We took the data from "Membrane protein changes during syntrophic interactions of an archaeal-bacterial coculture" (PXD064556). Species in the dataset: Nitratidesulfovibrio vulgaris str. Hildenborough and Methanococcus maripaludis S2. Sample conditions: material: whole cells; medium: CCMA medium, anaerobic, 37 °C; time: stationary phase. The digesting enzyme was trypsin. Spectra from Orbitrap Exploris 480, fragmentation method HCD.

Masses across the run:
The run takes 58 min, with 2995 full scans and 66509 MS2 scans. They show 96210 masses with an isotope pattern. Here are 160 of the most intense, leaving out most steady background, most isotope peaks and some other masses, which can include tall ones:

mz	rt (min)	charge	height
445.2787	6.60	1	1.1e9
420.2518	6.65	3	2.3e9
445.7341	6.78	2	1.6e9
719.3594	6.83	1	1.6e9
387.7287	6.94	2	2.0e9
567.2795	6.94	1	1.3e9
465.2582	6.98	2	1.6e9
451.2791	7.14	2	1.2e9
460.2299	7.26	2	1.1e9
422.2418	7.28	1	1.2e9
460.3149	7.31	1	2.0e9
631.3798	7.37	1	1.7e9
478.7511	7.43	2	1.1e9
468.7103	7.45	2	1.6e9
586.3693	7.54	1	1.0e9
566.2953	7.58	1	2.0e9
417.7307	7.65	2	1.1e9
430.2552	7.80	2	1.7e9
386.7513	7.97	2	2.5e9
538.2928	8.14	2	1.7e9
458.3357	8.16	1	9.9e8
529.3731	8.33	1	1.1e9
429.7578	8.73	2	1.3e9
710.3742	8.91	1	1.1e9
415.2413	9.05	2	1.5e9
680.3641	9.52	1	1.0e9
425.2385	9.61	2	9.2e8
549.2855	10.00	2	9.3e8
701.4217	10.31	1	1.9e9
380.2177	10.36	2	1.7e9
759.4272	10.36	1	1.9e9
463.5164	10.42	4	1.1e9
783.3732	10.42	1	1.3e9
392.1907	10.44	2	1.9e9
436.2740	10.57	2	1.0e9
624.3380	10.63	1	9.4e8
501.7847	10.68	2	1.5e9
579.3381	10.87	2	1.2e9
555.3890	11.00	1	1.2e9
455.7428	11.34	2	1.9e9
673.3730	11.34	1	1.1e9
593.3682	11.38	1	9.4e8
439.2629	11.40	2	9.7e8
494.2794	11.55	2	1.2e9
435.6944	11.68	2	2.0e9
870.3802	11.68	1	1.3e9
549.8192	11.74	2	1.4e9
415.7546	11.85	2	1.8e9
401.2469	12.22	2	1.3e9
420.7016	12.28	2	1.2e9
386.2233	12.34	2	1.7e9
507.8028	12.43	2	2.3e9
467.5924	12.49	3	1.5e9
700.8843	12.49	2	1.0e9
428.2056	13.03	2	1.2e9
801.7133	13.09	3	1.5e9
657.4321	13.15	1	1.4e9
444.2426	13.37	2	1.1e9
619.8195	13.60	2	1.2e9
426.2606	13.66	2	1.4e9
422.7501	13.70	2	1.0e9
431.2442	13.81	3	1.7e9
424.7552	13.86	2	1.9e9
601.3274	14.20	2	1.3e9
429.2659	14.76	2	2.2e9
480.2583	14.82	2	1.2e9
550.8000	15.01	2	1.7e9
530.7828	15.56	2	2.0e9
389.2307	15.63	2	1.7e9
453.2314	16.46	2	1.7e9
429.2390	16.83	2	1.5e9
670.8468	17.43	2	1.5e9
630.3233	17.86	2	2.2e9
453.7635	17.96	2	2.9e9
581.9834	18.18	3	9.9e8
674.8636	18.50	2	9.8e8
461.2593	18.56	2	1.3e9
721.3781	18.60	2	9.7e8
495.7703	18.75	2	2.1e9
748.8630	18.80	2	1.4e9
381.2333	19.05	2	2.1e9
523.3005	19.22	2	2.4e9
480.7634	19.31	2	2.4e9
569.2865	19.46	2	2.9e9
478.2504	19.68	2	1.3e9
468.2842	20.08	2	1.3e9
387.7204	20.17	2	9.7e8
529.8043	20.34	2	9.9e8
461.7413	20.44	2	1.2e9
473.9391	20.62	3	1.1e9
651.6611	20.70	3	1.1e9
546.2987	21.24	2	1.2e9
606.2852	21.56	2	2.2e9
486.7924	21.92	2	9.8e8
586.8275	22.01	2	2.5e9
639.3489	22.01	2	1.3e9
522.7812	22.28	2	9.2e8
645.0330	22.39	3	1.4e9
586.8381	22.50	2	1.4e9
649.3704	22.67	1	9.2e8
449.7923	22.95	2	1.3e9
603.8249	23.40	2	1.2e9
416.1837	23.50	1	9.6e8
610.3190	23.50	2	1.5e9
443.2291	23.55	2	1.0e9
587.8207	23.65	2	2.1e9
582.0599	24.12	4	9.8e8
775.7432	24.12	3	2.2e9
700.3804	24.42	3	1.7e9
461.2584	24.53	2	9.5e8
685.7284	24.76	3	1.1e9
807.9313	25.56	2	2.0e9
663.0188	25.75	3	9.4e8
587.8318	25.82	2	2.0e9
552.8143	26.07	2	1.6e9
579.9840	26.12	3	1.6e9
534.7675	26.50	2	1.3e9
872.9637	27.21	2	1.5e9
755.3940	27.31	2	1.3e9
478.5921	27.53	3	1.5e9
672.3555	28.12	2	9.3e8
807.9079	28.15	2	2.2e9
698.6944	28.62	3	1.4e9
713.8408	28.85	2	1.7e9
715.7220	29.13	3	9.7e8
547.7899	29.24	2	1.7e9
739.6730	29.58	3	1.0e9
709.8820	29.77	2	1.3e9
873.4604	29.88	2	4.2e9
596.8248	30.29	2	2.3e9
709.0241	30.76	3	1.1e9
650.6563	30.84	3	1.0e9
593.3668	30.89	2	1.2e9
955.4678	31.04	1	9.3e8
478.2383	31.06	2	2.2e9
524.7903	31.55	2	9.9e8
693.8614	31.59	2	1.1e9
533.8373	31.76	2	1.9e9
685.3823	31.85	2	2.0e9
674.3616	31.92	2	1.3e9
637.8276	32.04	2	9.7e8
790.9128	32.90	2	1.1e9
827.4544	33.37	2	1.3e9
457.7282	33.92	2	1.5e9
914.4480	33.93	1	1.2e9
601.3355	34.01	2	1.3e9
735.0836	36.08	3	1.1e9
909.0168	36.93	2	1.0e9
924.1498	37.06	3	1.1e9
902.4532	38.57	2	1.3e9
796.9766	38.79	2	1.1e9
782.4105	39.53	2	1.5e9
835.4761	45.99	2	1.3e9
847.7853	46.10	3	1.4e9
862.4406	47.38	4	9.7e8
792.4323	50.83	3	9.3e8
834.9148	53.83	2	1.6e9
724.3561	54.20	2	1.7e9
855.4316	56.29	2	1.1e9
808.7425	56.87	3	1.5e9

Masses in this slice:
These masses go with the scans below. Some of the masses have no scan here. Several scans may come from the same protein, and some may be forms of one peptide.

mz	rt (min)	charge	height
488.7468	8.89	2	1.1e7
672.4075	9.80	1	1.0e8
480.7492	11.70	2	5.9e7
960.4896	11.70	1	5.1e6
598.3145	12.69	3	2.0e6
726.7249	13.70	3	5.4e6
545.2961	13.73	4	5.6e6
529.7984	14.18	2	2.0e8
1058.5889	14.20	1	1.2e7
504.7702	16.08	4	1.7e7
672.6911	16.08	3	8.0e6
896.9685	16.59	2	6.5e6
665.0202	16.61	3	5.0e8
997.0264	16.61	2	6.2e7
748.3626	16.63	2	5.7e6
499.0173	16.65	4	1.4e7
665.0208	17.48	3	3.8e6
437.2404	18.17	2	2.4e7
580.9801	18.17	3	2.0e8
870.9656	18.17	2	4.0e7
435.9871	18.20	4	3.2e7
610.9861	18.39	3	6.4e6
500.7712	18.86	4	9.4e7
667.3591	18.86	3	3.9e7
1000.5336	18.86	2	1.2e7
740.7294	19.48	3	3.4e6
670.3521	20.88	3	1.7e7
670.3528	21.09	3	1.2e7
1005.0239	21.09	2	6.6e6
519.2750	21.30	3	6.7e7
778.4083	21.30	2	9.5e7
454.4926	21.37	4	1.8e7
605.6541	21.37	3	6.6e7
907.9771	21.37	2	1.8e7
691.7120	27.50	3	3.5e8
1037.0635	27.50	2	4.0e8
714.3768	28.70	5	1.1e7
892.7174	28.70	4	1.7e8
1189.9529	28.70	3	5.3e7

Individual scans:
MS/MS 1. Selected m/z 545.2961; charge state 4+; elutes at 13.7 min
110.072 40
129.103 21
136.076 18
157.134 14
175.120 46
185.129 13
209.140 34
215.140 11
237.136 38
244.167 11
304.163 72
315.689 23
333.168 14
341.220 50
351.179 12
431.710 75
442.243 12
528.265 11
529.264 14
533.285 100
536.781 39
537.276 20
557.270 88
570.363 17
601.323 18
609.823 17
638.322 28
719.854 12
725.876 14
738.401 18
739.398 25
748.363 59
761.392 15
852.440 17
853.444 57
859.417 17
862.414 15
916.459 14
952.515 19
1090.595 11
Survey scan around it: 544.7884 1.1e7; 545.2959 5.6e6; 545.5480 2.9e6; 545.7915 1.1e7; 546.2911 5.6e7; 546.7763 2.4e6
Explained peaks:
175.12 y1 +R
738.40 y6
638.32 y12^2
719.85 y13^2 +Y
748.36 y14^2 +G
570.36 b6
852.44 y16-H2O^2
110.07 imm H
136.08 imm Y
Likeliest peptide: GKTVAIIGYGSQGHAHAQNLR (0.90)

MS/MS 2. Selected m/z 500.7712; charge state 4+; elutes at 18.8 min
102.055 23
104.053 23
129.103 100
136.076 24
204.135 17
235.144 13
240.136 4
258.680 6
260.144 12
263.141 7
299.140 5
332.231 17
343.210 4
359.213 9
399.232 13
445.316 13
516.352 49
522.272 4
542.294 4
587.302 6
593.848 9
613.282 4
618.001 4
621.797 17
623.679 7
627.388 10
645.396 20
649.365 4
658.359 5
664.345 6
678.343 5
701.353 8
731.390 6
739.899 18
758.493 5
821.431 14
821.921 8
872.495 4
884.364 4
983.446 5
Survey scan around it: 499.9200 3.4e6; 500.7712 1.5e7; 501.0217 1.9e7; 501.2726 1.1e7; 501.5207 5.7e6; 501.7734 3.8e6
Explained peaks:
204.14 y2 +GK
332.23 y3 +K
445.32 y4 +L
516.35 y5 +A
258.68 y5^2
645.40 y6 +E
593.85 y11^2
739.90 y13^2 +YE
821.43 y14^2 +Y
623.68 y16^3 +KV
260.14 b2 +MK
359.21 b3 +V
522.27 b4 +Y
621.80 b10^2
678.34 b11^2 +L
129.10 y1-H2O
627.39 y6-H2O
649.37 y12-H2O^2
731.39 y13-NH3^2
613.28 b10-NH3^2
235.14 internal VY-CO
263.14 internal VY
102.06 imm E
104.05 imm M
136.08 imm Y
Likeliest peptide: MKVYYEKDANLEALKGK (0.99)

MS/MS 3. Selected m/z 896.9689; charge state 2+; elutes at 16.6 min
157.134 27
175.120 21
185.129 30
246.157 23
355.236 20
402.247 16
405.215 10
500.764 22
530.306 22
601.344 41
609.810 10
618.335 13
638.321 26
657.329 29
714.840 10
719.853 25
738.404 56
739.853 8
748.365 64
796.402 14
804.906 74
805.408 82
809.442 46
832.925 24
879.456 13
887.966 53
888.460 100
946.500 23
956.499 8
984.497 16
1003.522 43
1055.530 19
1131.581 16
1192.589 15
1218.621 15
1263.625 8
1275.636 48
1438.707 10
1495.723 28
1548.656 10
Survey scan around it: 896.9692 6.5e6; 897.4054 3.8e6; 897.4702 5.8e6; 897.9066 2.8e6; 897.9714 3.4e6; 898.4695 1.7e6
Compared with scan 1, this peptide measures about 385.23 Da lighter. Recurring here: that scan's y1, y6, y12^2, y13^2 and y14^2. Moved by the same mass: that scan's b6 to 185.13 (b2 here).
Explained peaks:
175.12 y1 +R
402.25 y3 +NL
530.31 y4 +Q
601.34 y5 +A
738.40 y6 +H
809.44 y7 +A
946.50 y8 +H
1003.52 y9 +G
1131.58 y10 +Q
1218.62 y11 +S
609.81 y11^2
1275.64 y12 +G
638.32 y12^2
1438.71 y13 +Y
719.85 y13^2
1495.72 y14 +G
748.37 y14^2
804.91 y15^2 +I
185.13 b2 +AI
355.24 b4 +IG
984.50 b10
1055.53 b11 +A
1192.59 b12 +H
1263.63 b13 +A
739.85 y14-NH3^2
157.13 a2
956.50 a10
887.97 precursor-H2O^2
888.46 precursor-NH3^2
805.41 y15^2 13C
Likeliest peptide: AIIGYGSQGHAHAQNLR (0.99)

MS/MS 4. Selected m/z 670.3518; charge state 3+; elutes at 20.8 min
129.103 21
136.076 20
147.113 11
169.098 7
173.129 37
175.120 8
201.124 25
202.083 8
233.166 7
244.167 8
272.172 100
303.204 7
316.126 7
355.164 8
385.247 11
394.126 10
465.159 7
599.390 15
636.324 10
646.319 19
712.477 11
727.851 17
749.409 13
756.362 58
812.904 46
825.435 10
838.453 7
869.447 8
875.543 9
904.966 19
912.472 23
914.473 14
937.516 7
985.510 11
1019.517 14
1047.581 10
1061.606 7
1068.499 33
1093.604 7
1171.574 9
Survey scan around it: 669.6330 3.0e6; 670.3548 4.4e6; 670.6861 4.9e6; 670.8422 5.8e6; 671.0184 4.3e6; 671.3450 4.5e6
Explained peaks:
175.12 y1 +R
825.44 y7
1019.52 y9 +GH
646.32 y12^2 +GSQ
727.85 y13^2 +Y
756.36 y14^2 +G
812.90 y15^2 +I
869.45 y16^2 +I
904.97 y17^2 +A
201.12 b2 +TV
385.25 b4 +AI
173.13 a2
244.17 a3
136.08 imm Y
Likeliest peptide: TVAIIGYGSQGHAH(+15.99)AQNLR (0.60); alternatively TVAIIGYGSQGH(+15.99)AHAQNLR (0.05); alternatively something else (0.35)
Same sequence; the site is what is uncertain.

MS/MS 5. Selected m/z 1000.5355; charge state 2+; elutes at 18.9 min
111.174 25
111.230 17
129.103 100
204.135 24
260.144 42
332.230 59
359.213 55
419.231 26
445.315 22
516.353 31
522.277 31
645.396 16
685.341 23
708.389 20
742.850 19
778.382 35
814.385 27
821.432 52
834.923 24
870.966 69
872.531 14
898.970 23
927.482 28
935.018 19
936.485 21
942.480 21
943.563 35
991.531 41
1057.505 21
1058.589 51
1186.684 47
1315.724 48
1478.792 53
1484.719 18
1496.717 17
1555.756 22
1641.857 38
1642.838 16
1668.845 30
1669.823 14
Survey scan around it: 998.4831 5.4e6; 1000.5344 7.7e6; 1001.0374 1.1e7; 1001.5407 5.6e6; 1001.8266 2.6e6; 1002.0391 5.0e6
The same neutral mass as scan 2, in a different charge state and at about the same time. Shared peaks include scan 2's b3, b4, y2, y3, y4, y5, y6 and y14^2.
Explained peaks:
204.14 y2 +GK
332.23 y3 +K
445.32 y4 +L
516.35 y5 +A
645.40 y6 +E
872.53 y8 +NL
943.56 y9 +A
1058.59 y10 +D
1186.68 y11 +K
1315.72 y12 +E
1478.79 y13 +Y
1641.86 y14 +Y
821.43 y14^2
870.97 y15^2 +V
935.02 y16^2 +K
260.14 b2 +MK
359.21 b3 +V
522.28 b4 +Y
685.34 b5 +Y
814.39 b6 +E
942.48 b7 +K
1057.51 b8 +D
1484.72 b12
1555.76 b13 +A
778.38 b13^2
1668.85 b14 +L
834.92 b14^2
898.97 b15^2 +K
927.48 b16^2 +G
129.10 y1-H2O
991.53 precursor-H2O^2
Likeliest peptide: MKVYYEKDANLEALKGK (0.99)

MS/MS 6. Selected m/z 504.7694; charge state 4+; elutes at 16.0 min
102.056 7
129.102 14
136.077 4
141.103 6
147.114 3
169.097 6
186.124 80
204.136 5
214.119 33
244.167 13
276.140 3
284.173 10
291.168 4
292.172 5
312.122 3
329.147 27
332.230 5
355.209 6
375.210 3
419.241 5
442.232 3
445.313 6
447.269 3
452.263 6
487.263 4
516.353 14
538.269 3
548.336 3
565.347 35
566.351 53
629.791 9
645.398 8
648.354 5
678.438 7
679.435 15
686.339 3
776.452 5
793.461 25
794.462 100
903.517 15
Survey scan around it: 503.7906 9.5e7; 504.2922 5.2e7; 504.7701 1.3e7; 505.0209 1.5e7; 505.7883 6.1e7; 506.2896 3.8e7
Compared with scan 5, this peptide measures about 15.99 Da heavier. The peaks in common include that scan's y2, y3, y4, y5 and y6. Moved by the same mass: that scan's b2 to 276.14, b3 to 375.21, b4 to 538.27.
Explained peaks:
147.11 y1 +K
204.14 y2 +G
332.23 y3 +K
445.31 y4 +L
516.35 y5 +A
645.40 y6 +E
276.14 b2 +M(+15.99)K
375.21 b3 +V
538.27 b4 +Y
629.79 b10^2
686.34 b11^2 +L
129.10 y1-H2O
186.12 y2-H2O
102.06 imm E
136.08 imm Y
Likeliest peptide: M(+15.99)KVYYEKDANLEALKGK (0.90)
Likely co-fragmented peptide: NVDIPIAHK, 2+, precursor 503.79. Ions: b2 214.12, y2 284.17, b3 329.15, y3 355.21, b4 442.23, y5 565.35, y6 678.44, y7 793.46

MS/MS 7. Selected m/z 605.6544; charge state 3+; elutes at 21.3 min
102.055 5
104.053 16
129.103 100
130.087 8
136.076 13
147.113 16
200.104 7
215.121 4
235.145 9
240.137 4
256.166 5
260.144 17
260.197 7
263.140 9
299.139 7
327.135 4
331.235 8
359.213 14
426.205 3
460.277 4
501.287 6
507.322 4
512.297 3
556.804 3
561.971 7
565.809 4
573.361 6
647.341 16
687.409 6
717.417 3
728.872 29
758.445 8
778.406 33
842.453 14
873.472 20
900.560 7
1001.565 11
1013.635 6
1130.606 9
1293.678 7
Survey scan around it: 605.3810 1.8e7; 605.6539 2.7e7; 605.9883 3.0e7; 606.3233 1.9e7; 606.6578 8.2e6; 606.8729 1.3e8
Relative to scan 2, the neutral mass is about 185.11 Da lighter. Shared peaks include scan 2's b2 and b3. Shifted by that mass, divided by the ion's charge: that scan's y3 to 147.11 (y1 here), y4 to 260.20 (y2 here), y5 to 331.24 (y3 here), y6 to 460.28 (y4 here), y11^2 to 501.29 (y9^2 here).
Explained peaks:
147.11 y1 +K
260.20 y2 +L
331.24 y3 +A
460.28 y4 +E
573.36 y5 +L
687.41 y6 +N
758.45 y7 +A
873.47 y8 +D
1001.57 y9 +K
501.29 y9^2
1130.61 y10 +E
565.81 y10^2
1293.68 y11 +Y
647.34 y11^2
728.87 y12^2 +Y
778.41 y13^2 +V
842.45 y14^2 +K
561.97 y14^3
260.14 b2 +MK
359.21 b3 +V
129.10 y1-H2O
130.09 y1-NH3
556.80 y10-H2O^2
235.15 internal VY-CO
263.14 internal VY
299.14 internal YY-CO
327.14 internal YY
426.21 internal VYY
102.06 imm E
104.05 imm M
136.08 imm Y
Likeliest peptide: MKVYYEKDANLEALK (0.99)

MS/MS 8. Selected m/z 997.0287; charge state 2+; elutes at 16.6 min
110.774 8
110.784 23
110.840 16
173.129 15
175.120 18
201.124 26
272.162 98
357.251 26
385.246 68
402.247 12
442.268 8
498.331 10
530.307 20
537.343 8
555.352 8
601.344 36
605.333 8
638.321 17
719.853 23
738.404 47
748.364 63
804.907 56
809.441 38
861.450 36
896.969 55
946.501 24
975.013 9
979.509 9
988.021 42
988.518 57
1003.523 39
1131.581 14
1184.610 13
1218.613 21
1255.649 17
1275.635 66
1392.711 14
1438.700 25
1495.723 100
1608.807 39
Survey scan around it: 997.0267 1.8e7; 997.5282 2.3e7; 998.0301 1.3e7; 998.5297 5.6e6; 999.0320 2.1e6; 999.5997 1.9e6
Relative to scan 1, this peptide measures about 185.11 Da lighter. Shared peaks include scan 1's y1, y6, y12^2, y13^2 and y14^2. Moved by the same mass: scan 1's b6 to 385.25 (b4 here).
Explained peaks:
175.12 y1 +R
402.25 y3 +NL
530.31 y4 +Q
601.34 y5 +A
738.40 y6 +H
809.44 y7 +A
946.50 y8 +H
1003.52 y9 +G
1131.58 y10 +Q
1218.61 y11 +S
1275.64 y12 +G
638.32 y12^2
1438.70 y13 +Y
719.85 y13^2
1495.72 y14 +G
748.36 y14^2
1608.81 y15 +I
804.91 y15^2
861.45 y16^2 +I
896.97 y17^2 +A
201.12 b2 +TV
272.16 b3 +A
385.25 b4 +I
498.33 b5 +I
555.35 b6 +G
1184.61 b12
1255.65 b13 +A
1392.71 b14 +H
537.34 b6-H2O
173.13 a2
357.25 a4
988.02 precursor-H2O^2
988.52 precursor-NH3^2
Likeliest peptide: TVAIIGYGSQGHAHAQNLR (0.99)

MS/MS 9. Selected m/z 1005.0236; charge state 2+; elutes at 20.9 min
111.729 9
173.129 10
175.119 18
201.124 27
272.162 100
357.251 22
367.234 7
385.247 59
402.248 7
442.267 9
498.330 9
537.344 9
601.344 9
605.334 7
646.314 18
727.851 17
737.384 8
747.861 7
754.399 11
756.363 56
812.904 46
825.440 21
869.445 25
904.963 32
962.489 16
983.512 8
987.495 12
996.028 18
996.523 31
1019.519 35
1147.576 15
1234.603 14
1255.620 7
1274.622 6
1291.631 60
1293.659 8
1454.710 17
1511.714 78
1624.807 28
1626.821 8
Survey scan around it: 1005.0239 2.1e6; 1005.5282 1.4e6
Against scan 8, the neutral mass is about 15.99 Da heavier. Recurring here: scan 8's b2, b3, b4, b5, y1, y3 and y5. Shifted by that mass: that scan's y6 to 754.40, y7 to 825.44, y8 to 962.49, y9 to 1019.52, y10 to 1147.58.
Explained peaks:
175.12 y1 +R
402.25 y3 +NL
601.34 y5 +AQ
754.40 y6 +H(+15.99)
825.44 y7 +A
962.49 y8 +H
1019.52 y9 +G
1147.58 y10 +Q
1234.60 y11 +S
1291.63 y12 +G
646.31 y12^2
727.85 y13^2 +Y
1511.71 y14 +G
756.36 y14^2
1624.81 y15 +I
812.90 y15^2
869.45 y16^2 +I
904.96 y17^2 +A
201.12 b2 +TV
272.16 b3 +A
385.25 b4 +I
498.33 b5 +I
367.23 b4-H2O
537.34 b6-H2O
173.13 a2
357.25 a4
996.03 precursor-H2O^2
996.52 precursor-H2O^2 13C
Likeliest peptide: TVAIIGYGSQGHAH(+15.99)AQNLR (0.90)

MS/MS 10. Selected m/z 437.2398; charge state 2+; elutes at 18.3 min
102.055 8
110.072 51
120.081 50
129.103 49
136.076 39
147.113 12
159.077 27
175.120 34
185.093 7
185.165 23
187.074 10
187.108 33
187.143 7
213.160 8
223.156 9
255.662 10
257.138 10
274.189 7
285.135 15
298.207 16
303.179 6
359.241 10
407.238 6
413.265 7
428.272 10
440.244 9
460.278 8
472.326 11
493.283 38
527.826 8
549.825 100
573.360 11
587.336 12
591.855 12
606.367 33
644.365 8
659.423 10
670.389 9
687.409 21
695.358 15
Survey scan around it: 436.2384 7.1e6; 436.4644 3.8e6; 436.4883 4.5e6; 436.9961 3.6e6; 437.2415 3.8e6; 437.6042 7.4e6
Compared with scan 7, the neutral mass is about 941.48 Da lighter. The peaks in common include that scan's y1, y4, y5 and y6.
Explained peaks:
147.11 y1 +K
460.28 y4 +EAL
573.36 y5 +L
687.41 y6 +N
187.07 b2 +DA
129.10 y1-H2O
670.39 y6-NH3
159.08 a2
102.06 imm E
Likeliest peptide: DANLEALK (0.90)

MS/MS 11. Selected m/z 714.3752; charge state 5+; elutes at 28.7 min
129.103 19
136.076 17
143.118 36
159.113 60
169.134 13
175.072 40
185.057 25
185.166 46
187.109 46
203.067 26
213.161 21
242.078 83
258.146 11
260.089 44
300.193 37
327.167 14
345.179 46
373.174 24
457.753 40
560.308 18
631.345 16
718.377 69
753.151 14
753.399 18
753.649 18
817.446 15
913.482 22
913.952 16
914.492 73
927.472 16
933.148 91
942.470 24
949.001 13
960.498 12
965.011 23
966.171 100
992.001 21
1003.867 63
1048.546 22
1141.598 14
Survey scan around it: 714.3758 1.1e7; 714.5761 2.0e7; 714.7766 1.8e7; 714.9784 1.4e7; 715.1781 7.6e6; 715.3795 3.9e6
Explained peaks:
560.31 y6
631.35 y7 +A
718.38 y8 +S
817.45 y9 +V
914.49 y10 +P
457.75 y10^2
913.48 y18^2
949.00 y19^2 +A
933.15 y28^3
966.17 y29^3 +V
1003.87 y30^3 +I
203.07 b2 +DS
260.09 b3 +G
373.17 b4 +I
129.10 y1-H2O
185.06 b2-H2O
242.08 b3-H2O
175.07 a2
345.18 a4
159.11 internal SV-CO
185.17 internal VI-CO
187.11 internal SV
213.16 internal VI
258.15 internal KE
300.19 internal ISV
136.08 imm Y
Likeliest peptide: DSGISVIVGQRPGGANYALAKEHGFEPVSAAEAAAK (0.90)

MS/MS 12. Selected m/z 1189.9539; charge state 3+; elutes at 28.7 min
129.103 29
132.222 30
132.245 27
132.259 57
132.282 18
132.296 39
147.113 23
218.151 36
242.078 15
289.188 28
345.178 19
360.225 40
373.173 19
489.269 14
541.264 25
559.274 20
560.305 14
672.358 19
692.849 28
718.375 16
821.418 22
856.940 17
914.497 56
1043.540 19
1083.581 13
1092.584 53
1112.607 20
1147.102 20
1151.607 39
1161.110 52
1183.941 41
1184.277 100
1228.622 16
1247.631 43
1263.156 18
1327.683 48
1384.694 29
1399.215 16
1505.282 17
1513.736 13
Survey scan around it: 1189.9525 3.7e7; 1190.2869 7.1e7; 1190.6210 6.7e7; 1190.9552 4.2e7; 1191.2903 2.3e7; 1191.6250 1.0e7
Same neutral mass as scan 11, at another charge and at about the same time. The peaks in common include scan 11's b4, y6, y8 and y10.
Explained peaks:
147.11 y1 +K
218.15 y2 +A
289.19 y3 +A
360.23 y4 +A
489.27 y5 +E
560.31 y6 +A
718.38 y8 +SA
914.50 y10 +PV
1043.54 y11 +E
1247.63 y13 +GF
1384.69 y14 +H
692.85 y14^2
1513.74 y15 +E
821.42 y16^2 +K
856.94 y17^2 +A
1228.62 y25^2
1399.22 y28^2 +GQR
1505.28 y30^2 +IV
1151.61 y35^3
373.17 b4
559.27 b6 +SV
672.36 b7 +I
1112.61 b11
1092.58 b22^2
1161.11 b23^2 +H
1263.16 b25^2 +GF
1327.68 b26^2 +E
129.10 y1-H2O
242.08 b3-H2O
541.26 b6-H2O
1083.58 b22-H2O^2
345.18 a4
1183.94 precursor-H2O^3
1184.28 precursor-NH3^3
Likeliest peptide: DSGISVIVGQRPGGANYALAKEHGFEPVSAAEAAAK (0.99)

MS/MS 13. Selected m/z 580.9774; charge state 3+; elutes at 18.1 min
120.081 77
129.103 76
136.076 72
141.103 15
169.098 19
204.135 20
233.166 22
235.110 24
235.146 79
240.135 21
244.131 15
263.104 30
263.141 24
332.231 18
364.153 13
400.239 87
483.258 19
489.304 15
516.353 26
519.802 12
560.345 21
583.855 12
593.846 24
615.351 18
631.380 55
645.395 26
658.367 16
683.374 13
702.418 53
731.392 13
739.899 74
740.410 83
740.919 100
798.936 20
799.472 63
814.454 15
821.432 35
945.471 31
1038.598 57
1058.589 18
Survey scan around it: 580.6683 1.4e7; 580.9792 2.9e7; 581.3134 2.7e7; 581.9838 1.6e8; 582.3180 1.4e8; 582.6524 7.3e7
Relative to scan 2, this peptide measures about 259.15 Da lighter. Recurring here: scan 2's y2, y3, y5, y6, y11^2, y13^2 and y14^2.
Explained peaks:
204.14 y2 +GK
332.23 y3 +K
516.35 y5 +AL
645.40 y6 +E
1058.59 y10
593.85 y11^2 +K
658.37 y12^2 +E
739.90 y13^2 +Y
821.43 y14^2 +Y
263.14 b2 +VY
129.10 y1-H2O
731.39 y13-NH3^2
235.15 a2
136.08 imm Y
Likeliest peptide: VYYEKDANLEALKGK (0.90)

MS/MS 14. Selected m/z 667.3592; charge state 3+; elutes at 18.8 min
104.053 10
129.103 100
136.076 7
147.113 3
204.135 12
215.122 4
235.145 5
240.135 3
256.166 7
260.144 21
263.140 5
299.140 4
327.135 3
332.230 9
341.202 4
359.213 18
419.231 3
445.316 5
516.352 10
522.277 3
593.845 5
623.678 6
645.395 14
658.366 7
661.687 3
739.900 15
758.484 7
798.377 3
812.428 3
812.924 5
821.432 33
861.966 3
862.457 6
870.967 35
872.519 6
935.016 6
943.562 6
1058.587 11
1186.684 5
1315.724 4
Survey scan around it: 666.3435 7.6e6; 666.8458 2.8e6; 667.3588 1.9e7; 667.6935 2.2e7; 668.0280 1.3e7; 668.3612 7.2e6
Same neutral mass as scan 2, at another charge and at about the same time. Shared peaks include that scan's y3, y4, y5, y6, y11^2, y13^2, y14^2 and y16^3.
Explained peaks:
147.11 y1 +K
204.14 y2 +G
332.23 y3 +K
445.32 y4 +L
516.35 y5 +A
645.40 y6 +E
758.48 y7 +L
872.52 y8 +N
943.56 y9 +A
1058.59 y10 +D
1186.68 y11 +K
593.85 y11^2
1315.72 y12 +E
658.37 y12^2
739.90 y13^2 +Y
821.43 y14^2 +Y
870.97 y15^2 +V
935.02 y16^2 +K
623.68 y16^3
260.14 b2 +MK
359.21 b3 +V
522.28 b4 +Y
129.10 y1-H2O
812.43 y14-H2O^2
812.92 y14-NH3^2
861.97 y15-H2O^2
862.46 y15-NH3^2
341.20 b3-H2O
661.69 precursor-NH3^3
235.15 internal VY-CO
263.14 internal VY
299.14 internal YY-CO
327.14 internal YY
104.05 imm M
136.08 imm Y
Likeliest peptide: MKVYYEKDANLEALKGK (0.99)

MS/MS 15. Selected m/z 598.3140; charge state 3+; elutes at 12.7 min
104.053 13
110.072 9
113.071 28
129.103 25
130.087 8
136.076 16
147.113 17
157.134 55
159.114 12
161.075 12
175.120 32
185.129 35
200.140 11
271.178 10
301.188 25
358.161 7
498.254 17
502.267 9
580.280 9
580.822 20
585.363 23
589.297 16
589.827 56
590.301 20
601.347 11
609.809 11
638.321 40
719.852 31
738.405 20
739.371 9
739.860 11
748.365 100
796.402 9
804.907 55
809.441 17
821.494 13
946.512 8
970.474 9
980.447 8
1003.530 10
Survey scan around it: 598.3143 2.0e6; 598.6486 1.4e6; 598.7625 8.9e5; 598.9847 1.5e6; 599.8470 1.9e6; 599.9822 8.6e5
Same neutral mass as scan 3, at another charge, but 4 min earlier. The peaks in common include scan 3's y6, y7, y9, y11^2, y12^2, y13^2, y14^2 and y15^2.
Explained peaks:
175.12 y1 +R
601.35 y5
738.41 y6 +H
809.44 y7 +A
1003.53 y9 +GH
502.27 y9^2
609.81 y11^2 +SQ
638.32 y12^2 +G
719.85 y13^2 +Y
748.37 y14^2 +G
804.91 y15^2 +I
185.13 b2 +AI
271.18 y2-NH3
796.40 y15-NH3^2
157.13 a2
110.07 imm H
136.08 imm Y
Likeliest peptide: AIIGYGSQGHAHAQNLR (0.99)

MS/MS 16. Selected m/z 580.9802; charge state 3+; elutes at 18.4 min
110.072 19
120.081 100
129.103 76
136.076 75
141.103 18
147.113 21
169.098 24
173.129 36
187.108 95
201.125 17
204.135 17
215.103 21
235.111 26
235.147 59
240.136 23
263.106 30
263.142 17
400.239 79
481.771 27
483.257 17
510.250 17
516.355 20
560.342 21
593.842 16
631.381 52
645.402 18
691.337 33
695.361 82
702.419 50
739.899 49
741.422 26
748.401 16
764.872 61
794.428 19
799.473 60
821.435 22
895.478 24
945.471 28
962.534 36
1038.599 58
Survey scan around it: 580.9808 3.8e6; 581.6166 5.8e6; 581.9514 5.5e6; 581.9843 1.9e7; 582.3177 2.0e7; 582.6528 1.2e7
Same precursor as scan 13 and at about the same time. Shared peaks include scan 13's b2, y2, y5, y6, y11^2, y13^2 and y14^2.
Explained peaks:
147.11 y1 +K
204.14 y2 +G
516.36 y5 +ALK
645.40 y6 +E
593.84 y11^2
739.90 y13^2 +YE
821.44 y14^2 +Y
263.14 b2 +VY
129.10 y1-H2O
187.11 y2-NH3
235.15 a2
136.08 imm Y
Likeliest peptide: VYYEKDANLEALKGK (0.99)

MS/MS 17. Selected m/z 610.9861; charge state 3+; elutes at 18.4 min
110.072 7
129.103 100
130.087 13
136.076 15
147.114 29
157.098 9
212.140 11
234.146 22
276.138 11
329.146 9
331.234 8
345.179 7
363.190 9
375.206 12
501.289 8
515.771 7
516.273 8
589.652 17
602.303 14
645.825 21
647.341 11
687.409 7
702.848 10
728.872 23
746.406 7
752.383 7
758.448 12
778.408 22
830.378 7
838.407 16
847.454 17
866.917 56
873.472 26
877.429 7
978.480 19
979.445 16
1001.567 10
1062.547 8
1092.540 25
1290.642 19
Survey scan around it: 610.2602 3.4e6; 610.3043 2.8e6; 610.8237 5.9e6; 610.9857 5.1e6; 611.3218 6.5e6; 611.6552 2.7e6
Relative to scan 7, the neutral mass is about 16.00 Da heavier. The peaks in common include scan 7's y6, y7, y8, y9, y9^2, y11^2, y12^2 and y13^2. Moved by the same mass: that scan's b2 to 276.14, b3 to 375.21.
Explained peaks:
147.11 y1 +K
331.23 y3 +AL
687.41 y6 +NLE
758.45 y7 +A
873.47 y8 +D
1001.57 y9 +K
501.29 y9^2
647.34 y11^2 +YE
728.87 y12^2 +Y
778.41 y13^2 +V
276.14 b2 +M(+15.99)K
375.21 b3 +V
830.38 b6 +YYE
129.10 y1-H2O
130.09 y1-NH3
212.14 b2-CH4SO
589.65 precursor-CH4SO^3
136.08 imm Y
Likeliest peptide: M(+15.99)KVYYEKDANLEALK (0.99)

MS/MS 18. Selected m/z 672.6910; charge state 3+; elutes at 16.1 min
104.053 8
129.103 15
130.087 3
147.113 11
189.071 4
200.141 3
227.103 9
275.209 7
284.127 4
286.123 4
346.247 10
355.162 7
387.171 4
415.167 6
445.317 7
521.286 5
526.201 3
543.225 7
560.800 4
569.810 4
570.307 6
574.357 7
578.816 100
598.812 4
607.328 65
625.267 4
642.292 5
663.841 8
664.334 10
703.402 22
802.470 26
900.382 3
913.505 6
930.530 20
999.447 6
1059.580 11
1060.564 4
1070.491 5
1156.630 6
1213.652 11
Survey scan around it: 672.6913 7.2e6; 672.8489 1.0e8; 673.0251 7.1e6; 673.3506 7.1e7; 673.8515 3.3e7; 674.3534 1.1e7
Explained peaks:
147.11 y1 +K
445.32 y4 +LKG
129.10 y1-H2O
130.09 y1-NH3
521.29 y10-NH3^2
104.05 imm M
Likeliest peptide: M(+15.99)KVYYEKDANLEALKGK (0.60); alternatively something else (0.40)
Likely co-fragmented peptide: MGPEQVEEVAKK, 2+, precursor 672.85. Ions: b2 189.07, y2 275.21, b3 286.12, y3 346.25, b4 415.17, b5 543.23, y5 574.36, b6 642.29, y6 703.40, y7 802.47, b8 900.38, y8 930.53, b9 999.45

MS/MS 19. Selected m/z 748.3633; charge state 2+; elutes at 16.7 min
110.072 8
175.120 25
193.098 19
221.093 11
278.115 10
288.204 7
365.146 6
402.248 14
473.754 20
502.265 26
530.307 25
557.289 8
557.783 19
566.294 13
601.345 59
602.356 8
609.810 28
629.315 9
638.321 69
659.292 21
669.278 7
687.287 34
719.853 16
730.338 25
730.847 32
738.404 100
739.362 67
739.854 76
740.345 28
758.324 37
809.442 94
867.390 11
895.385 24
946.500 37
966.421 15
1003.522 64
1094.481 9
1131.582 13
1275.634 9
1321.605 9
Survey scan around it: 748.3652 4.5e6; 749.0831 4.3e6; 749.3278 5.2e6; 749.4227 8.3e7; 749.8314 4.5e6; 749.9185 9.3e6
Relative to scan 15, this peptide measures about 297.21 Da lighter. The peaks in common include that scan's y5, y6, y7, y9, y9^2, y11^2, y12^2 and y13^2.
Explained peaks:
175.12 y1 +R
288.20 y2 +L
402.25 y3 +N
530.31 y4 +Q
601.35 y5 +A
738.40 y6 +H
809.44 y7 +A
946.50 y8 +H
473.75 y8^2
1003.52 y9 +G
502.27 y9^2
1131.58 y10 +Q
566.29 y10^2
609.81 y11^2 +S
1275.63 y12 +G
638.32 y12^2
719.85 y13^2 +Y
221.09 b2 +GY
278.12 b3 +G
365.15 b4 +S
687.29 b7 +QGH
758.32 b8 +A
895.39 b9 +H
966.42 b10 +A
1094.48 b11 +Q
1321.61 b13 +NL
557.78 y10-NH3^2
629.32 y12-H2O^2
669.28 b7-H2O
193.10 a2
659.29 a7
867.39 a9
739.36 precursor-H2O^2
739.85 precursor-NH3^2
110.07 imm H
Likeliest peptide: GYGSQGHAHAQNLR (0.99)

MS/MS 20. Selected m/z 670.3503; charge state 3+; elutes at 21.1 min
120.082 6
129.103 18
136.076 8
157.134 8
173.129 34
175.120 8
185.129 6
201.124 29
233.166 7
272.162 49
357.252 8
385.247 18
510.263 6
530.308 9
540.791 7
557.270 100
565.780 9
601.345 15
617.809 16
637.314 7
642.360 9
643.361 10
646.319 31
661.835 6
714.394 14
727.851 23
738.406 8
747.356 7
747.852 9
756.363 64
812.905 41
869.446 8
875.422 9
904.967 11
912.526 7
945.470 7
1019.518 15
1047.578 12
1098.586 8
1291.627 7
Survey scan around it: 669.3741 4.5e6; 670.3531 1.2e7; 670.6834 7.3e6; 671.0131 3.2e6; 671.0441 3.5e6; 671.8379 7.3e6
The same neutral mass as scan 9, at another charge and at about the same time. A modification may sit on another residue here, which would move the fragments between the two sites. Shared peaks include scan 9's y9, y12, y12^2, y13^2, y14^2, y15^2, y16^2 and y17^2.
Explained peaks:
175.12 y1 +R
530.31 y4 +QNL
601.35 y5 +A
738.41 y6 +H
1019.52 y9 +GH(+15.99)A
510.26 y9^2
617.81 y11^2 +SQ
1291.63 y12 +G
646.32 y12^2
727.85 y13^2 +Y
756.36 y14^2 +G
812.91 y15^2 +I
869.45 y16^2 +I
904.97 y17^2 +A
201.12 b2 +TV
272.16 b3 +A
385.25 b4 +I
945.47 y8-NH3
565.78 y10-NH3^2
637.31 y12-H2O^2
747.36 y14-H2O^2
747.85 y14-NH3^2
173.13 a2
357.25 a4
157.13 internal AI-CO
185.13 internal AI
136.08 imm Y
Likeliest peptide: TVAIIGYGSQGH(+15.99)AHAQNLR (0.70); alternatively something else (0.30)

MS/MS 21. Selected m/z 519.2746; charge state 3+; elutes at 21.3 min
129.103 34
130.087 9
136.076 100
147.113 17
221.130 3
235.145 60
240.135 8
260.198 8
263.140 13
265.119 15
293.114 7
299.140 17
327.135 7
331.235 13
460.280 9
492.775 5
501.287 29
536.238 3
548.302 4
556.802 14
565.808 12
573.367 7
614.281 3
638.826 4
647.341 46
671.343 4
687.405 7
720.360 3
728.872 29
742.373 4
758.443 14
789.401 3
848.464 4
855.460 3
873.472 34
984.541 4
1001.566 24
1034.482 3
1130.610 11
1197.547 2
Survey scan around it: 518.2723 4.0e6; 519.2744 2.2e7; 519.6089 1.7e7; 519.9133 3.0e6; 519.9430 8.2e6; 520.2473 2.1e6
Compared with scan 13, the neutral mass is about 185.11 Da lighter. Recurring here: scan 13's b2. Moved by the same mass, divided by the ion's charge: scan 13's y5 to 331.24 (y3 here), y6 to 460.28 (y4 here), y10 to 873.47 (y8 here), y11^2 to 501.29 (y9^2 here), y12^2 to 565.81 (y10^2 here).
Explained peaks:
147.11 y1 +K
260.20 y2 +L
331.24 y3 +A
460.28 y4 +E
573.37 y5 +L
687.41 y6 +N
758.44 y7 +A
873.47 y8 +D
1001.57 y9 +K
501.29 y9^2
1130.61 y10 +E
565.81 y10^2
647.34 y11^2 +Y
728.87 y12^2 +Y
263.14 b2 +VY
129.10 y1-H2O
130.09 y1-NH3
855.46 y8-H2O
984.54 y9-NH3
492.78 y9-NH3^2
556.80 y10-H2O^2
638.83 y11-NH3^2
720.36 y12-NH3^2
235.15 a2
265.12 internal YE-CO
293.11 internal YE
299.14 internal YY-CO
327.14 internal YY
536.24 internal YEKD
136.08 imm Y
Likeliest peptide: VYYEKDANLEALK (0.99)

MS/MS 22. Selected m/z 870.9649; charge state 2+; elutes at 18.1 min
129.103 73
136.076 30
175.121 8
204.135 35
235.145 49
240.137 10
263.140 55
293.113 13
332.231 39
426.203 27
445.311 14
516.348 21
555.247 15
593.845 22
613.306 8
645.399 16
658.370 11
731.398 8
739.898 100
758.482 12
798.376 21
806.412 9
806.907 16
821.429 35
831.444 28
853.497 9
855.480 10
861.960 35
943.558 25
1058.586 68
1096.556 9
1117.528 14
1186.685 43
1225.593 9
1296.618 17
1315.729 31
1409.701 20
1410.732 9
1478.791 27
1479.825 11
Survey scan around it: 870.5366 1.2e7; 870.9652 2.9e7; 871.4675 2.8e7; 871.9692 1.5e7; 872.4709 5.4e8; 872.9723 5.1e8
The same neutral mass as scan 16, in a different charge state and at about the same time. Shared peaks include that scan's b2, y2, y5, y6, y11^2, y13^2 and y14^2.
Explained peaks:
204.14 y2 +GK
332.23 y3 +K
445.31 y4 +L
516.35 y5 +A
645.40 y6 +E
758.48 y7 +L
943.56 y9 +AN
1058.59 y10 +D
1186.69 y11 +K
593.85 y11^2
1315.73 y12 +E
658.37 y12^2
1478.79 y13 +Y
739.90 y13^2
821.43 y14^2 +Y
263.14 b2 +VY
426.20 b3 +Y
555.25 b4 +E
798.38 b6 +KD
1225.59 b10
1296.62 b11 +A
1409.70 b12 +L
129.10 y1-H2O
235.15 a2
861.96 precursor-H2O^2
293.11 internal YE
136.08 imm Y
Likeliest peptide: VYYEKDANLEALKGK (0.99)

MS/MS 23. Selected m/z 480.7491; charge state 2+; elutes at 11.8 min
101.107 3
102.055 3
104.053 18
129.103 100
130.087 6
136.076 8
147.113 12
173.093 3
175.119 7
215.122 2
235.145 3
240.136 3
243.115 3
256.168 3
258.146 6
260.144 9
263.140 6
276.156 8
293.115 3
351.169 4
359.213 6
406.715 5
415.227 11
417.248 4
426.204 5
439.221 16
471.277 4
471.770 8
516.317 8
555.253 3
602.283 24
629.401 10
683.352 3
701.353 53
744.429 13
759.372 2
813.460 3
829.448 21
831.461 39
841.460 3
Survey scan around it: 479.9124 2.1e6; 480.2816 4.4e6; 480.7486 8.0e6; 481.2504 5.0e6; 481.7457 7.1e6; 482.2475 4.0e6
Against scan 7, this peptide measures about 854.46 Da lighter. Recurring here: scan 7's b2, b3 and y1. Moved by the same mass, divided by the ion's charge: scan 7's y10 to 276.16 (y2 here), y11 to 439.22 (y3 here), y14^2 to 415.23 (y6^2 here).
Explained peaks:
147.11 y1 +K
276.16 y2 +E
439.22 y3 +Y
602.28 y4 +Y
701.35 y5 +V
829.45 y6 +K
415.23 y6^2
260.14 b2 +MK
359.21 b3 +V
129.10 y1-H2O
130.09 y1-NH3
258.15 y2-H2O
406.72 y6-NH3^2
243.12 b2-NH3
235.15 internal VY-CO
263.14 internal VY
293.12 internal YE
426.20 internal VYY
101.11 imm K
102.06 imm E
104.05 imm M
136.08 imm Y
Likeliest peptide: MKVYYEK (0.99)
Likely co-fragmented peptide: KSDIVLER, 2+, precursor 480.28. Ions: y1 175.12, y3 417.25, y4 516.32, y5 629.40, y6 744.43, y7 831.46

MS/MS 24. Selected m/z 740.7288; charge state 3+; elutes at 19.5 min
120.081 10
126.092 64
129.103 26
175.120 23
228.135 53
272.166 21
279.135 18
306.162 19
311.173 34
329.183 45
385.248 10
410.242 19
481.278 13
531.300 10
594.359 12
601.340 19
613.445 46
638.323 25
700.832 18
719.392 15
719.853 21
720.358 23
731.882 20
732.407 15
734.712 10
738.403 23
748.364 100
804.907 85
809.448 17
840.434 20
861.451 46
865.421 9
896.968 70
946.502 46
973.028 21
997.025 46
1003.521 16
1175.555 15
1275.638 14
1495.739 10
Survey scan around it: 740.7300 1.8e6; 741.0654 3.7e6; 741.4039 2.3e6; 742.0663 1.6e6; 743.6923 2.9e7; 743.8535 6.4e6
Compared with scan 1, the neutral mass is about 42.01 Da heavier. The peaks in common include that scan's y1, y6, y12^2, y13^2 and y14^2.
Explained peaks:
175.12 y1 +R
601.34 y5
738.40 y6 +H
809.45 y7 +A
946.50 y8 +H
1003.52 y9 +G
1275.64 y12 +GSQ
638.32 y12^2
719.85 y13^2 +Y
748.36 y14^2 +G
804.91 y15^2 +I
861.45 y16^2 +I
896.97 y17^2 +A
997.03 y19^2 +TV
228.14 b2 +GK(+42.01)
329.18 b3 +T
311.17 b3-H2O
410.24 b4-H2O
481.28 b5-H2O
594.36 b6-H2O
385.25 internal TVAI
126.09 imm K(ac)-NH3
720.36 y13^2 13C
Likeliest peptide: GK(+42.01)TVAIIGYGSQGHAHAQNLR (0.99)

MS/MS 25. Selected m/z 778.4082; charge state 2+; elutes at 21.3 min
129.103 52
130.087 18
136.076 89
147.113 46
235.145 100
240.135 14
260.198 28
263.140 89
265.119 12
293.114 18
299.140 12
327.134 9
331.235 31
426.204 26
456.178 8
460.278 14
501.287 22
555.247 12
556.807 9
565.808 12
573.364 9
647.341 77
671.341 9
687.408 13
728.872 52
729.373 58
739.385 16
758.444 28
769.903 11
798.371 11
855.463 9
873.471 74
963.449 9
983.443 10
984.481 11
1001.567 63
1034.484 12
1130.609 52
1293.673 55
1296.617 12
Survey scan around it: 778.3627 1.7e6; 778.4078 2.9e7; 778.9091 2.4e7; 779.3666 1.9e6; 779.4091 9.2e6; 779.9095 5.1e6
The same neutral mass as scan 21, at another charge and at about the same time. Shared peaks include scan 21's y7, y8, y9, y9^2, y10, y10^2, y11^2 and y12^2.
Explained peaks:
147.11 y1 +K
260.20 y2 +L
331.24 y3 +A
460.28 y4 +E
573.36 y5 +L
687.41 y6 +N
758.44 y7 +A
873.47 y8 +D
1001.57 y9 +K
501.29 y9^2
1130.61 y10 +E
565.81 y10^2
1293.67 y11 +Y
647.34 y11^2
728.87 y12^2 +Y
263.14 b2 +VY
426.20 b3 +Y
555.25 b4 +E
798.37 b6 +KD
983.44 b8 +AN
1296.62 b11 +LEA
129.10 y1-H2O
130.09 y1-NH3
855.46 y8-H2O
556.81 y10-H2O^2
235.15 a2
265.12 internal YE-CO
293.11 internal YE
299.14 internal YY-CO
327.13 internal YY
456.18 internal YYE
136.08 imm Y
729.37 y12^2 13C
Likeliest peptide: VYYEKDANLEALK (0.99)

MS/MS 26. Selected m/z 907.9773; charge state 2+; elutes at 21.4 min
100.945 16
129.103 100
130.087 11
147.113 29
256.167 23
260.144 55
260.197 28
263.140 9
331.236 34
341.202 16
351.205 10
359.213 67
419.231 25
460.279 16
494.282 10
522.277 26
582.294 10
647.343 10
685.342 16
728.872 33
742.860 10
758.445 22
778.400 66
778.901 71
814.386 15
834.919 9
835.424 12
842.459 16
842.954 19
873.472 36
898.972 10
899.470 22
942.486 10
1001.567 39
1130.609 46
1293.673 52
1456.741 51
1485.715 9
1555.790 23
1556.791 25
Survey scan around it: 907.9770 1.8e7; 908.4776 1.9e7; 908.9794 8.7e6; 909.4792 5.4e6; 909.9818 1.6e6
Same neutral mass as scan 7, in a different charge state and at about the same time. Recurring here: scan 7's y8, y9, y10, y11, y11^2, y12^2, y13^2 and y14^2.
Explained peaks:
147.11 y1 +K
260.20 y2 +L
331.24 y3 +A
460.28 y4 +E
758.45 y7 +ANL
873.47 y8 +D
1001.57 y9 +K
1130.61 y10 +E
1293.67 y11 +Y
647.34 y11^2
1456.74 y12 +Y
728.87 y12^2
778.40 y13^2 +V
842.46 y14^2 +K
260.14 b2 +MK
359.21 b3 +V
522.28 b4 +Y
685.34 b5 +Y
814.39 b6 +E
942.49 b7 +K
742.86 b12^2
834.92 b14^2 +AL
129.10 y1-H2O
130.09 y1-NH3
341.20 b3-H2O
494.28 a4
898.97 precursor-H2O^2
899.47 precursor-NH3^2
263.14 internal VY
778.90 y13^2 13C
835.42 b14^2 13C
842.95 y14^2 13C
Likeliest peptide: MKVYYEKDANLEALK (0.99)

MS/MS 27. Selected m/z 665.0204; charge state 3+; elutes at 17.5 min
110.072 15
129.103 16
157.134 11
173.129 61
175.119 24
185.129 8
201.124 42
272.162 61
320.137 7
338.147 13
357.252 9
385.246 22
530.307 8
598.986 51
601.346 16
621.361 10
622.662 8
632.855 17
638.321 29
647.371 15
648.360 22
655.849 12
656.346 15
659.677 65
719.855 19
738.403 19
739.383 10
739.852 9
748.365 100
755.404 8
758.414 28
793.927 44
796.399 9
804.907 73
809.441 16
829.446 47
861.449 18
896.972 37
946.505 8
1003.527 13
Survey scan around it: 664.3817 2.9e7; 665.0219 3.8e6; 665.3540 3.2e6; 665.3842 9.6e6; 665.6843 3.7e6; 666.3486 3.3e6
Same neutral mass as scan 8, at another charge. Shared peaks include scan 8's y8, y9, y12^2, y13^2, y14^2, y15^2, y16^2 and y17^2.
Explained peaks:
175.12 y1 +R
530.31 y4 +QNL
601.35 y5 +A
738.40 y6 +H
809.44 y7 +A
946.51 y8 +H
1003.53 y9 +G
638.32 y12^2 +GSQ
719.86 y13^2 +Y
748.37 y14^2 +G
804.91 y15^2 +I
861.45 y16^2 +I
896.97 y17^2 +A
201.12 b2 +TV
272.16 b3 +A
385.25 b4 +I
796.40 b16^2
739.85 y14-NH3^2
173.13 a2
357.25 a4
157.13 internal AI-CO
185.13 internal AI
110.07 imm H
Likeliest peptide: TVAIIGYGSQGHAHAQNLR (0.99)

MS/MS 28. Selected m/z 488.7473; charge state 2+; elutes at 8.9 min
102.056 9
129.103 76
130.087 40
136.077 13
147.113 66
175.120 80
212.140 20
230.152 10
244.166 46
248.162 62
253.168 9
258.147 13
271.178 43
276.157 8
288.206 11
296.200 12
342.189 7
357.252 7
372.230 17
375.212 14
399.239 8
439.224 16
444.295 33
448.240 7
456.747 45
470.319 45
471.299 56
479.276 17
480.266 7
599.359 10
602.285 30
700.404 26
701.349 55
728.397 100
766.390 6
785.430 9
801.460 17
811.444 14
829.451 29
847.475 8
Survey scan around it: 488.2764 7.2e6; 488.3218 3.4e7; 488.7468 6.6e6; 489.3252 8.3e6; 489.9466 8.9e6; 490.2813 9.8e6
Compared with scan 23, the neutral mass is about 16.00 Da heavier. The peaks in common include scan 23's y1, y2, y3, y4, y5 and y6. Moved by the same mass: that scan's b3 to 375.21.
Explained peaks:
147.11 y1 +K
276.16 y2 +E
439.22 y3 +Y
602.29 y4 +Y
701.35 y5 +V
829.45 y6 +K
375.21 b3 +M(+15.99)KV
129.10 y1-H2O
130.09 y1-NH3
258.15 y2-H2O
811.44 y6-H2O
212.14 b2-CH4SO
456.75 precursor-CH4SO^2
102.06 imm E
136.08 imm Y
Likeliest peptide: M(+15.99)KVYYEK (0.99)

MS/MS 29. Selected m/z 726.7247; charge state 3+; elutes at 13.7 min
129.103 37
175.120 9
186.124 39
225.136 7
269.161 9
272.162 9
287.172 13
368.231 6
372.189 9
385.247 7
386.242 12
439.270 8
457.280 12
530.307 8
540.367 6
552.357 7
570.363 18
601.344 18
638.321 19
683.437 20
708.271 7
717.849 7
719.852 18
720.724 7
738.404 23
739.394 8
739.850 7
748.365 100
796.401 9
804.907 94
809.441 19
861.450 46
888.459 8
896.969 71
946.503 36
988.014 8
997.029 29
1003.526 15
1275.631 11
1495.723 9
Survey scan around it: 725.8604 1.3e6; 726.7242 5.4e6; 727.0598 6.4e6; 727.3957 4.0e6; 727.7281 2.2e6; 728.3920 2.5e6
Same neutral mass as scan 1, at another charge and at about the same time. The peaks in common include that scan's b6, y1, y6, y12^2, y13^2 and y14^2.
Explained peaks:
175.12 y1 +R
530.31 y4 +QNL
601.34 y5 +A
738.40 y6 +H
809.44 y7 +A
946.50 y8 +H
1003.53 y9 +G
1275.63 y12 +GSQ
638.32 y12^2
719.85 y13^2 +Y
1495.72 y14 +G
748.37 y14^2
804.91 y15^2 +I
861.45 y16^2 +I
896.97 y17^2 +A
997.03 y19^2 +TV
186.12 b2 +GK
287.17 b3 +T
386.24 b4 +V
457.28 b5 +A
570.36 b6 +I
739.85 y14-NH3^2
796.40 y15-NH3^2
888.46 y17-NH3^2
988.01 y19-H2O^2
269.16 b3-H2O
368.23 b4-H2O
439.27 b5-H2O
552.36 b6-H2O
720.72 precursor-H2O^3
272.16 internal TVA
385.25 internal TVAI
Likeliest peptide: GKTVAIIGYGSQGHAHAQNLR (0.99)

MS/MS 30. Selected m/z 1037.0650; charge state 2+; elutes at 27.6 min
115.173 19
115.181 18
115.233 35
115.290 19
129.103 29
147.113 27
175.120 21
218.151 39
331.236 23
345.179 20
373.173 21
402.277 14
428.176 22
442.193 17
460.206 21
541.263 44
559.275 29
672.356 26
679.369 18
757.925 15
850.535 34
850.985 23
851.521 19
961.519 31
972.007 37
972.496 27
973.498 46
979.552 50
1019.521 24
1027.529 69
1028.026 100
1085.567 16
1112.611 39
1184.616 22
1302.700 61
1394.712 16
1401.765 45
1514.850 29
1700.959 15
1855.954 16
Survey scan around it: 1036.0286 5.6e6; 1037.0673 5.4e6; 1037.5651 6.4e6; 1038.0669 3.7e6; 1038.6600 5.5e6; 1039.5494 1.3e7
Against scan 12, this peptide measures about 1494.72 Da lighter. The peaks in common include that scan's b4, b6, b7, b11, y1 and y2. Shifted by that mass, divided by the ion's charge: scan 12's y30^2 to 757.93 (y15^2 here).
Explained peaks:
147.11 y1 +K
218.15 y2 +A
331.24 y3 +L
402.28 y4 +A
679.37 y6 +NY
961.52 y10
1302.70 y13 +GQR
1401.77 y14 +V
1514.85 y15 +I
757.93 y15^2
1700.96 y17 +SV
850.99 y17^2
979.55 y20^2 +SGI
373.17 b4
460.21 b5 +S
559.28 b6 +V
672.36 b7 +I
1112.61 b11
1855.95 b19
129.10 y1-H2O
442.19 b5-H2O
541.26 b6-H2O
345.18 a4
Likeliest peptide: DSGISVIVGQRPGGANYALAK (0.99)

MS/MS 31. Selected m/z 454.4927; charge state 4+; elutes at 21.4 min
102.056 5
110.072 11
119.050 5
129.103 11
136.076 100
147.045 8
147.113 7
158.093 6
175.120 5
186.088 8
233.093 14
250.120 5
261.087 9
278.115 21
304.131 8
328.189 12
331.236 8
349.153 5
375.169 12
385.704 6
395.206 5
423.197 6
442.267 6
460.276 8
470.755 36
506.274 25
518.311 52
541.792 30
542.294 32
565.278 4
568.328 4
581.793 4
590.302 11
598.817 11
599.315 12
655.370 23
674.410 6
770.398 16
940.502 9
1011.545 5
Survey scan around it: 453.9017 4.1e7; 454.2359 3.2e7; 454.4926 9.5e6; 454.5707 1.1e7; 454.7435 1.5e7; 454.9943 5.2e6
Same neutral mass as scan 7, at another charge and at about the same time. The peaks in common include that scan's y1, y3 and y4.
Explained peaks:
147.11 y1 +K
331.24 y3 +AL
460.28 y4 +E
129.10 y1-H2O
442.27 y4-H2O
102.06 imm E
136.08 imm Y
Likeliest peptide: MKVYYEKDANLEALK (0.60); alternatively something else (0.40)
Likely co-fragmented peptide: YNAAGLDHPVFR, 3+, precursor 453.90. Ions: y1 175.12, b2 278.12, b3 349.15, y4 518.31, y5 655.37, y6 770.40, y8 940.50

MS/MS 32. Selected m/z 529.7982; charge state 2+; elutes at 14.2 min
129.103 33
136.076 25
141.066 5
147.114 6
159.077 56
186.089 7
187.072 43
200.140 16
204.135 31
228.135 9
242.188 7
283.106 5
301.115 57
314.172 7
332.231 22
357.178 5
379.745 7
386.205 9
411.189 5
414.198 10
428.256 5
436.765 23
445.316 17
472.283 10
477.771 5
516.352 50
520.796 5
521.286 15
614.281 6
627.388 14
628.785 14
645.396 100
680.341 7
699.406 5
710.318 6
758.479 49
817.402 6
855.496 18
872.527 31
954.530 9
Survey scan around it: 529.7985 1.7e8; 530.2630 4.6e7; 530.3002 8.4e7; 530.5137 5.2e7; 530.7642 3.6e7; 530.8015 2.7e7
Compared with scan 10, this peptide measures about 185.12 Da heavier. The peaks in common include scan 10's b2 and y1. Shifted by that mass: that scan's y4 to 645.40 (y6 here), y5 to 758.48 (y7 here), y6 to 872.53 (y8 here).
Explained peaks:
147.11 y1 +K
204.14 y2 +G
332.23 y3 +K
445.32 y4 +L
516.35 y5 +A
645.40 y6 +E
758.48 y7 +L
379.75 y7^2
872.53 y8 +N
436.77 y8^2
472.28 y9^2 +A
187.07 b2 +DA
301.12 b3 +N
414.20 b4 +L
614.28 b6 +EA
129.10 y1-H2O
627.39 y6-H2O
855.50 y8-NH3
428.26 y8-NH3^2
283.11 b3-H2O
159.08 a2
386.21 a4
520.80 precursor-H2O^2
521.29 precursor-NH3^2
186.09 internal AN
200.14 internal NL-CO
228.14 internal NL
242.19 internal LK
314.17 internal LEA
357.18 internal NLE
Likeliest peptide: DANLEALKGK (0.99)

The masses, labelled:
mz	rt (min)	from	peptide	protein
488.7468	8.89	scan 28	M(+15.99)KVYYEK	ilvC
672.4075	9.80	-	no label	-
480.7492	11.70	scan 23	MKVYYEK	ilvC
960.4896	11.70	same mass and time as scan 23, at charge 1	MKVYYEK	ilvC
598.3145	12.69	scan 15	AIIGYGSQGHAHAQNLR	ilvC
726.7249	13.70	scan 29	GKTVAIIGYGSQGHAHAQNLR	ilvC
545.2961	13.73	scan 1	GKTVAIIGYGSQGHAHAQNLR	ilvC
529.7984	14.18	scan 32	DANLEALKGK	ilvC
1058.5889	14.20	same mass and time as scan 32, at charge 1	DANLEALKGK	ilvC
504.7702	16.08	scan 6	M(+15.99)KVYYEKDANLEALKGK	ilvC
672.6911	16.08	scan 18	M(+15.99)KVYYEKDANLEALKGK (uncertain)	ilvC, if the peptide is right
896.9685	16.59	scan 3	AIIGYGSQGHAHAQNLR	ilvC
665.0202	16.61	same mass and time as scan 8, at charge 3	TVAIIGYGSQGHAHAQNLR	ilvC
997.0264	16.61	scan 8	TVAIIGYGSQGHAHAQNLR	ilvC
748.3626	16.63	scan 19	GYGSQGHAHAQNLR	ilvC
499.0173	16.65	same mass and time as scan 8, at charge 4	TVAIIGYGSQGHAHAQNLR	ilvC
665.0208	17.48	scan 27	TVAIIGYGSQGHAHAQNLR	ilvC
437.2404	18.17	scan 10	DANLEALK	ilvC
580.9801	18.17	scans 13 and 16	VYYEKDANLEALKGK	ilvC
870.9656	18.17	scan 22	VYYEKDANLEALKGK	ilvC
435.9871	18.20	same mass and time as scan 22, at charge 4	VYYEKDANLEALKGK	ilvC
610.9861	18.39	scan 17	M(+15.99)KVYYEKDANLEALK	ilvC
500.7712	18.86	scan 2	MKVYYEKDANLEALKGK	ilvC
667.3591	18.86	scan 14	MKVYYEKDANLEALKGK	ilvC
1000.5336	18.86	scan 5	MKVYYEKDANLEALKGK	ilvC
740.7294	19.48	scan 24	GK(+42.01)TVAIIGYGSQGHAHAQNLR	ilvC
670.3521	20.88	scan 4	TVAIIGYGSQGHAH(+15.99)AQNLR (uncertain)	ilvC, if the peptide is right
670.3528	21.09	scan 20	TVAIIGYGSQGH(+15.99)AHAQNLR (uncertain)	ilvC, if the peptide is right
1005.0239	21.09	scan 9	TVAIIGYGSQGHAH(+15.99)AQNLR	ilvC
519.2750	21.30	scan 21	VYYEKDANLEALK	ilvC
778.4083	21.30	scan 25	VYYEKDANLEALK	ilvC
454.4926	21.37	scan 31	MKVYYEKDANLEALK (uncertain)	ilvC, if the peptide is right
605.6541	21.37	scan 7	MKVYYEKDANLEALK	ilvC
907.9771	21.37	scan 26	MKVYYEKDANLEALK	ilvC
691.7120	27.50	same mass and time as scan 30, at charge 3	DSGISVIVGQRPGGANYALAK	ilvC
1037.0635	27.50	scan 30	DSGISVIVGQRPGGANYALAK	ilvC
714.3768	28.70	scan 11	DSGISVIVGQRPGGANYALAKEHGFEPVSAAEAAAK	ilvC
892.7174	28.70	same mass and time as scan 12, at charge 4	DSGISVIVGQRPGGANYALAKEHGFEPVSAAEAAAK	ilvC
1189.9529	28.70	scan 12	DSGISVIVGQRPGGANYALAKEHGFEPVSAAEAAAK	ilvC

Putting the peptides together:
- Scans 1, 2, 3, 5, 6, 7, 8, 9, 10, 11, 12, 13, 14, 15, 16, 17, 19, 21, 22, 23, 24, 25, 26, 27, 28, 29, 30 and 32: 13 peptides of Ketol-acid reductoisomerase (NADP(+)) (ilvC, Q72CA6, Nitratidesulfovibrio vulgaris). These scans cover residues 1-72 of its 331 residues. Scans 4, 18, 20 and 31 may belong here too.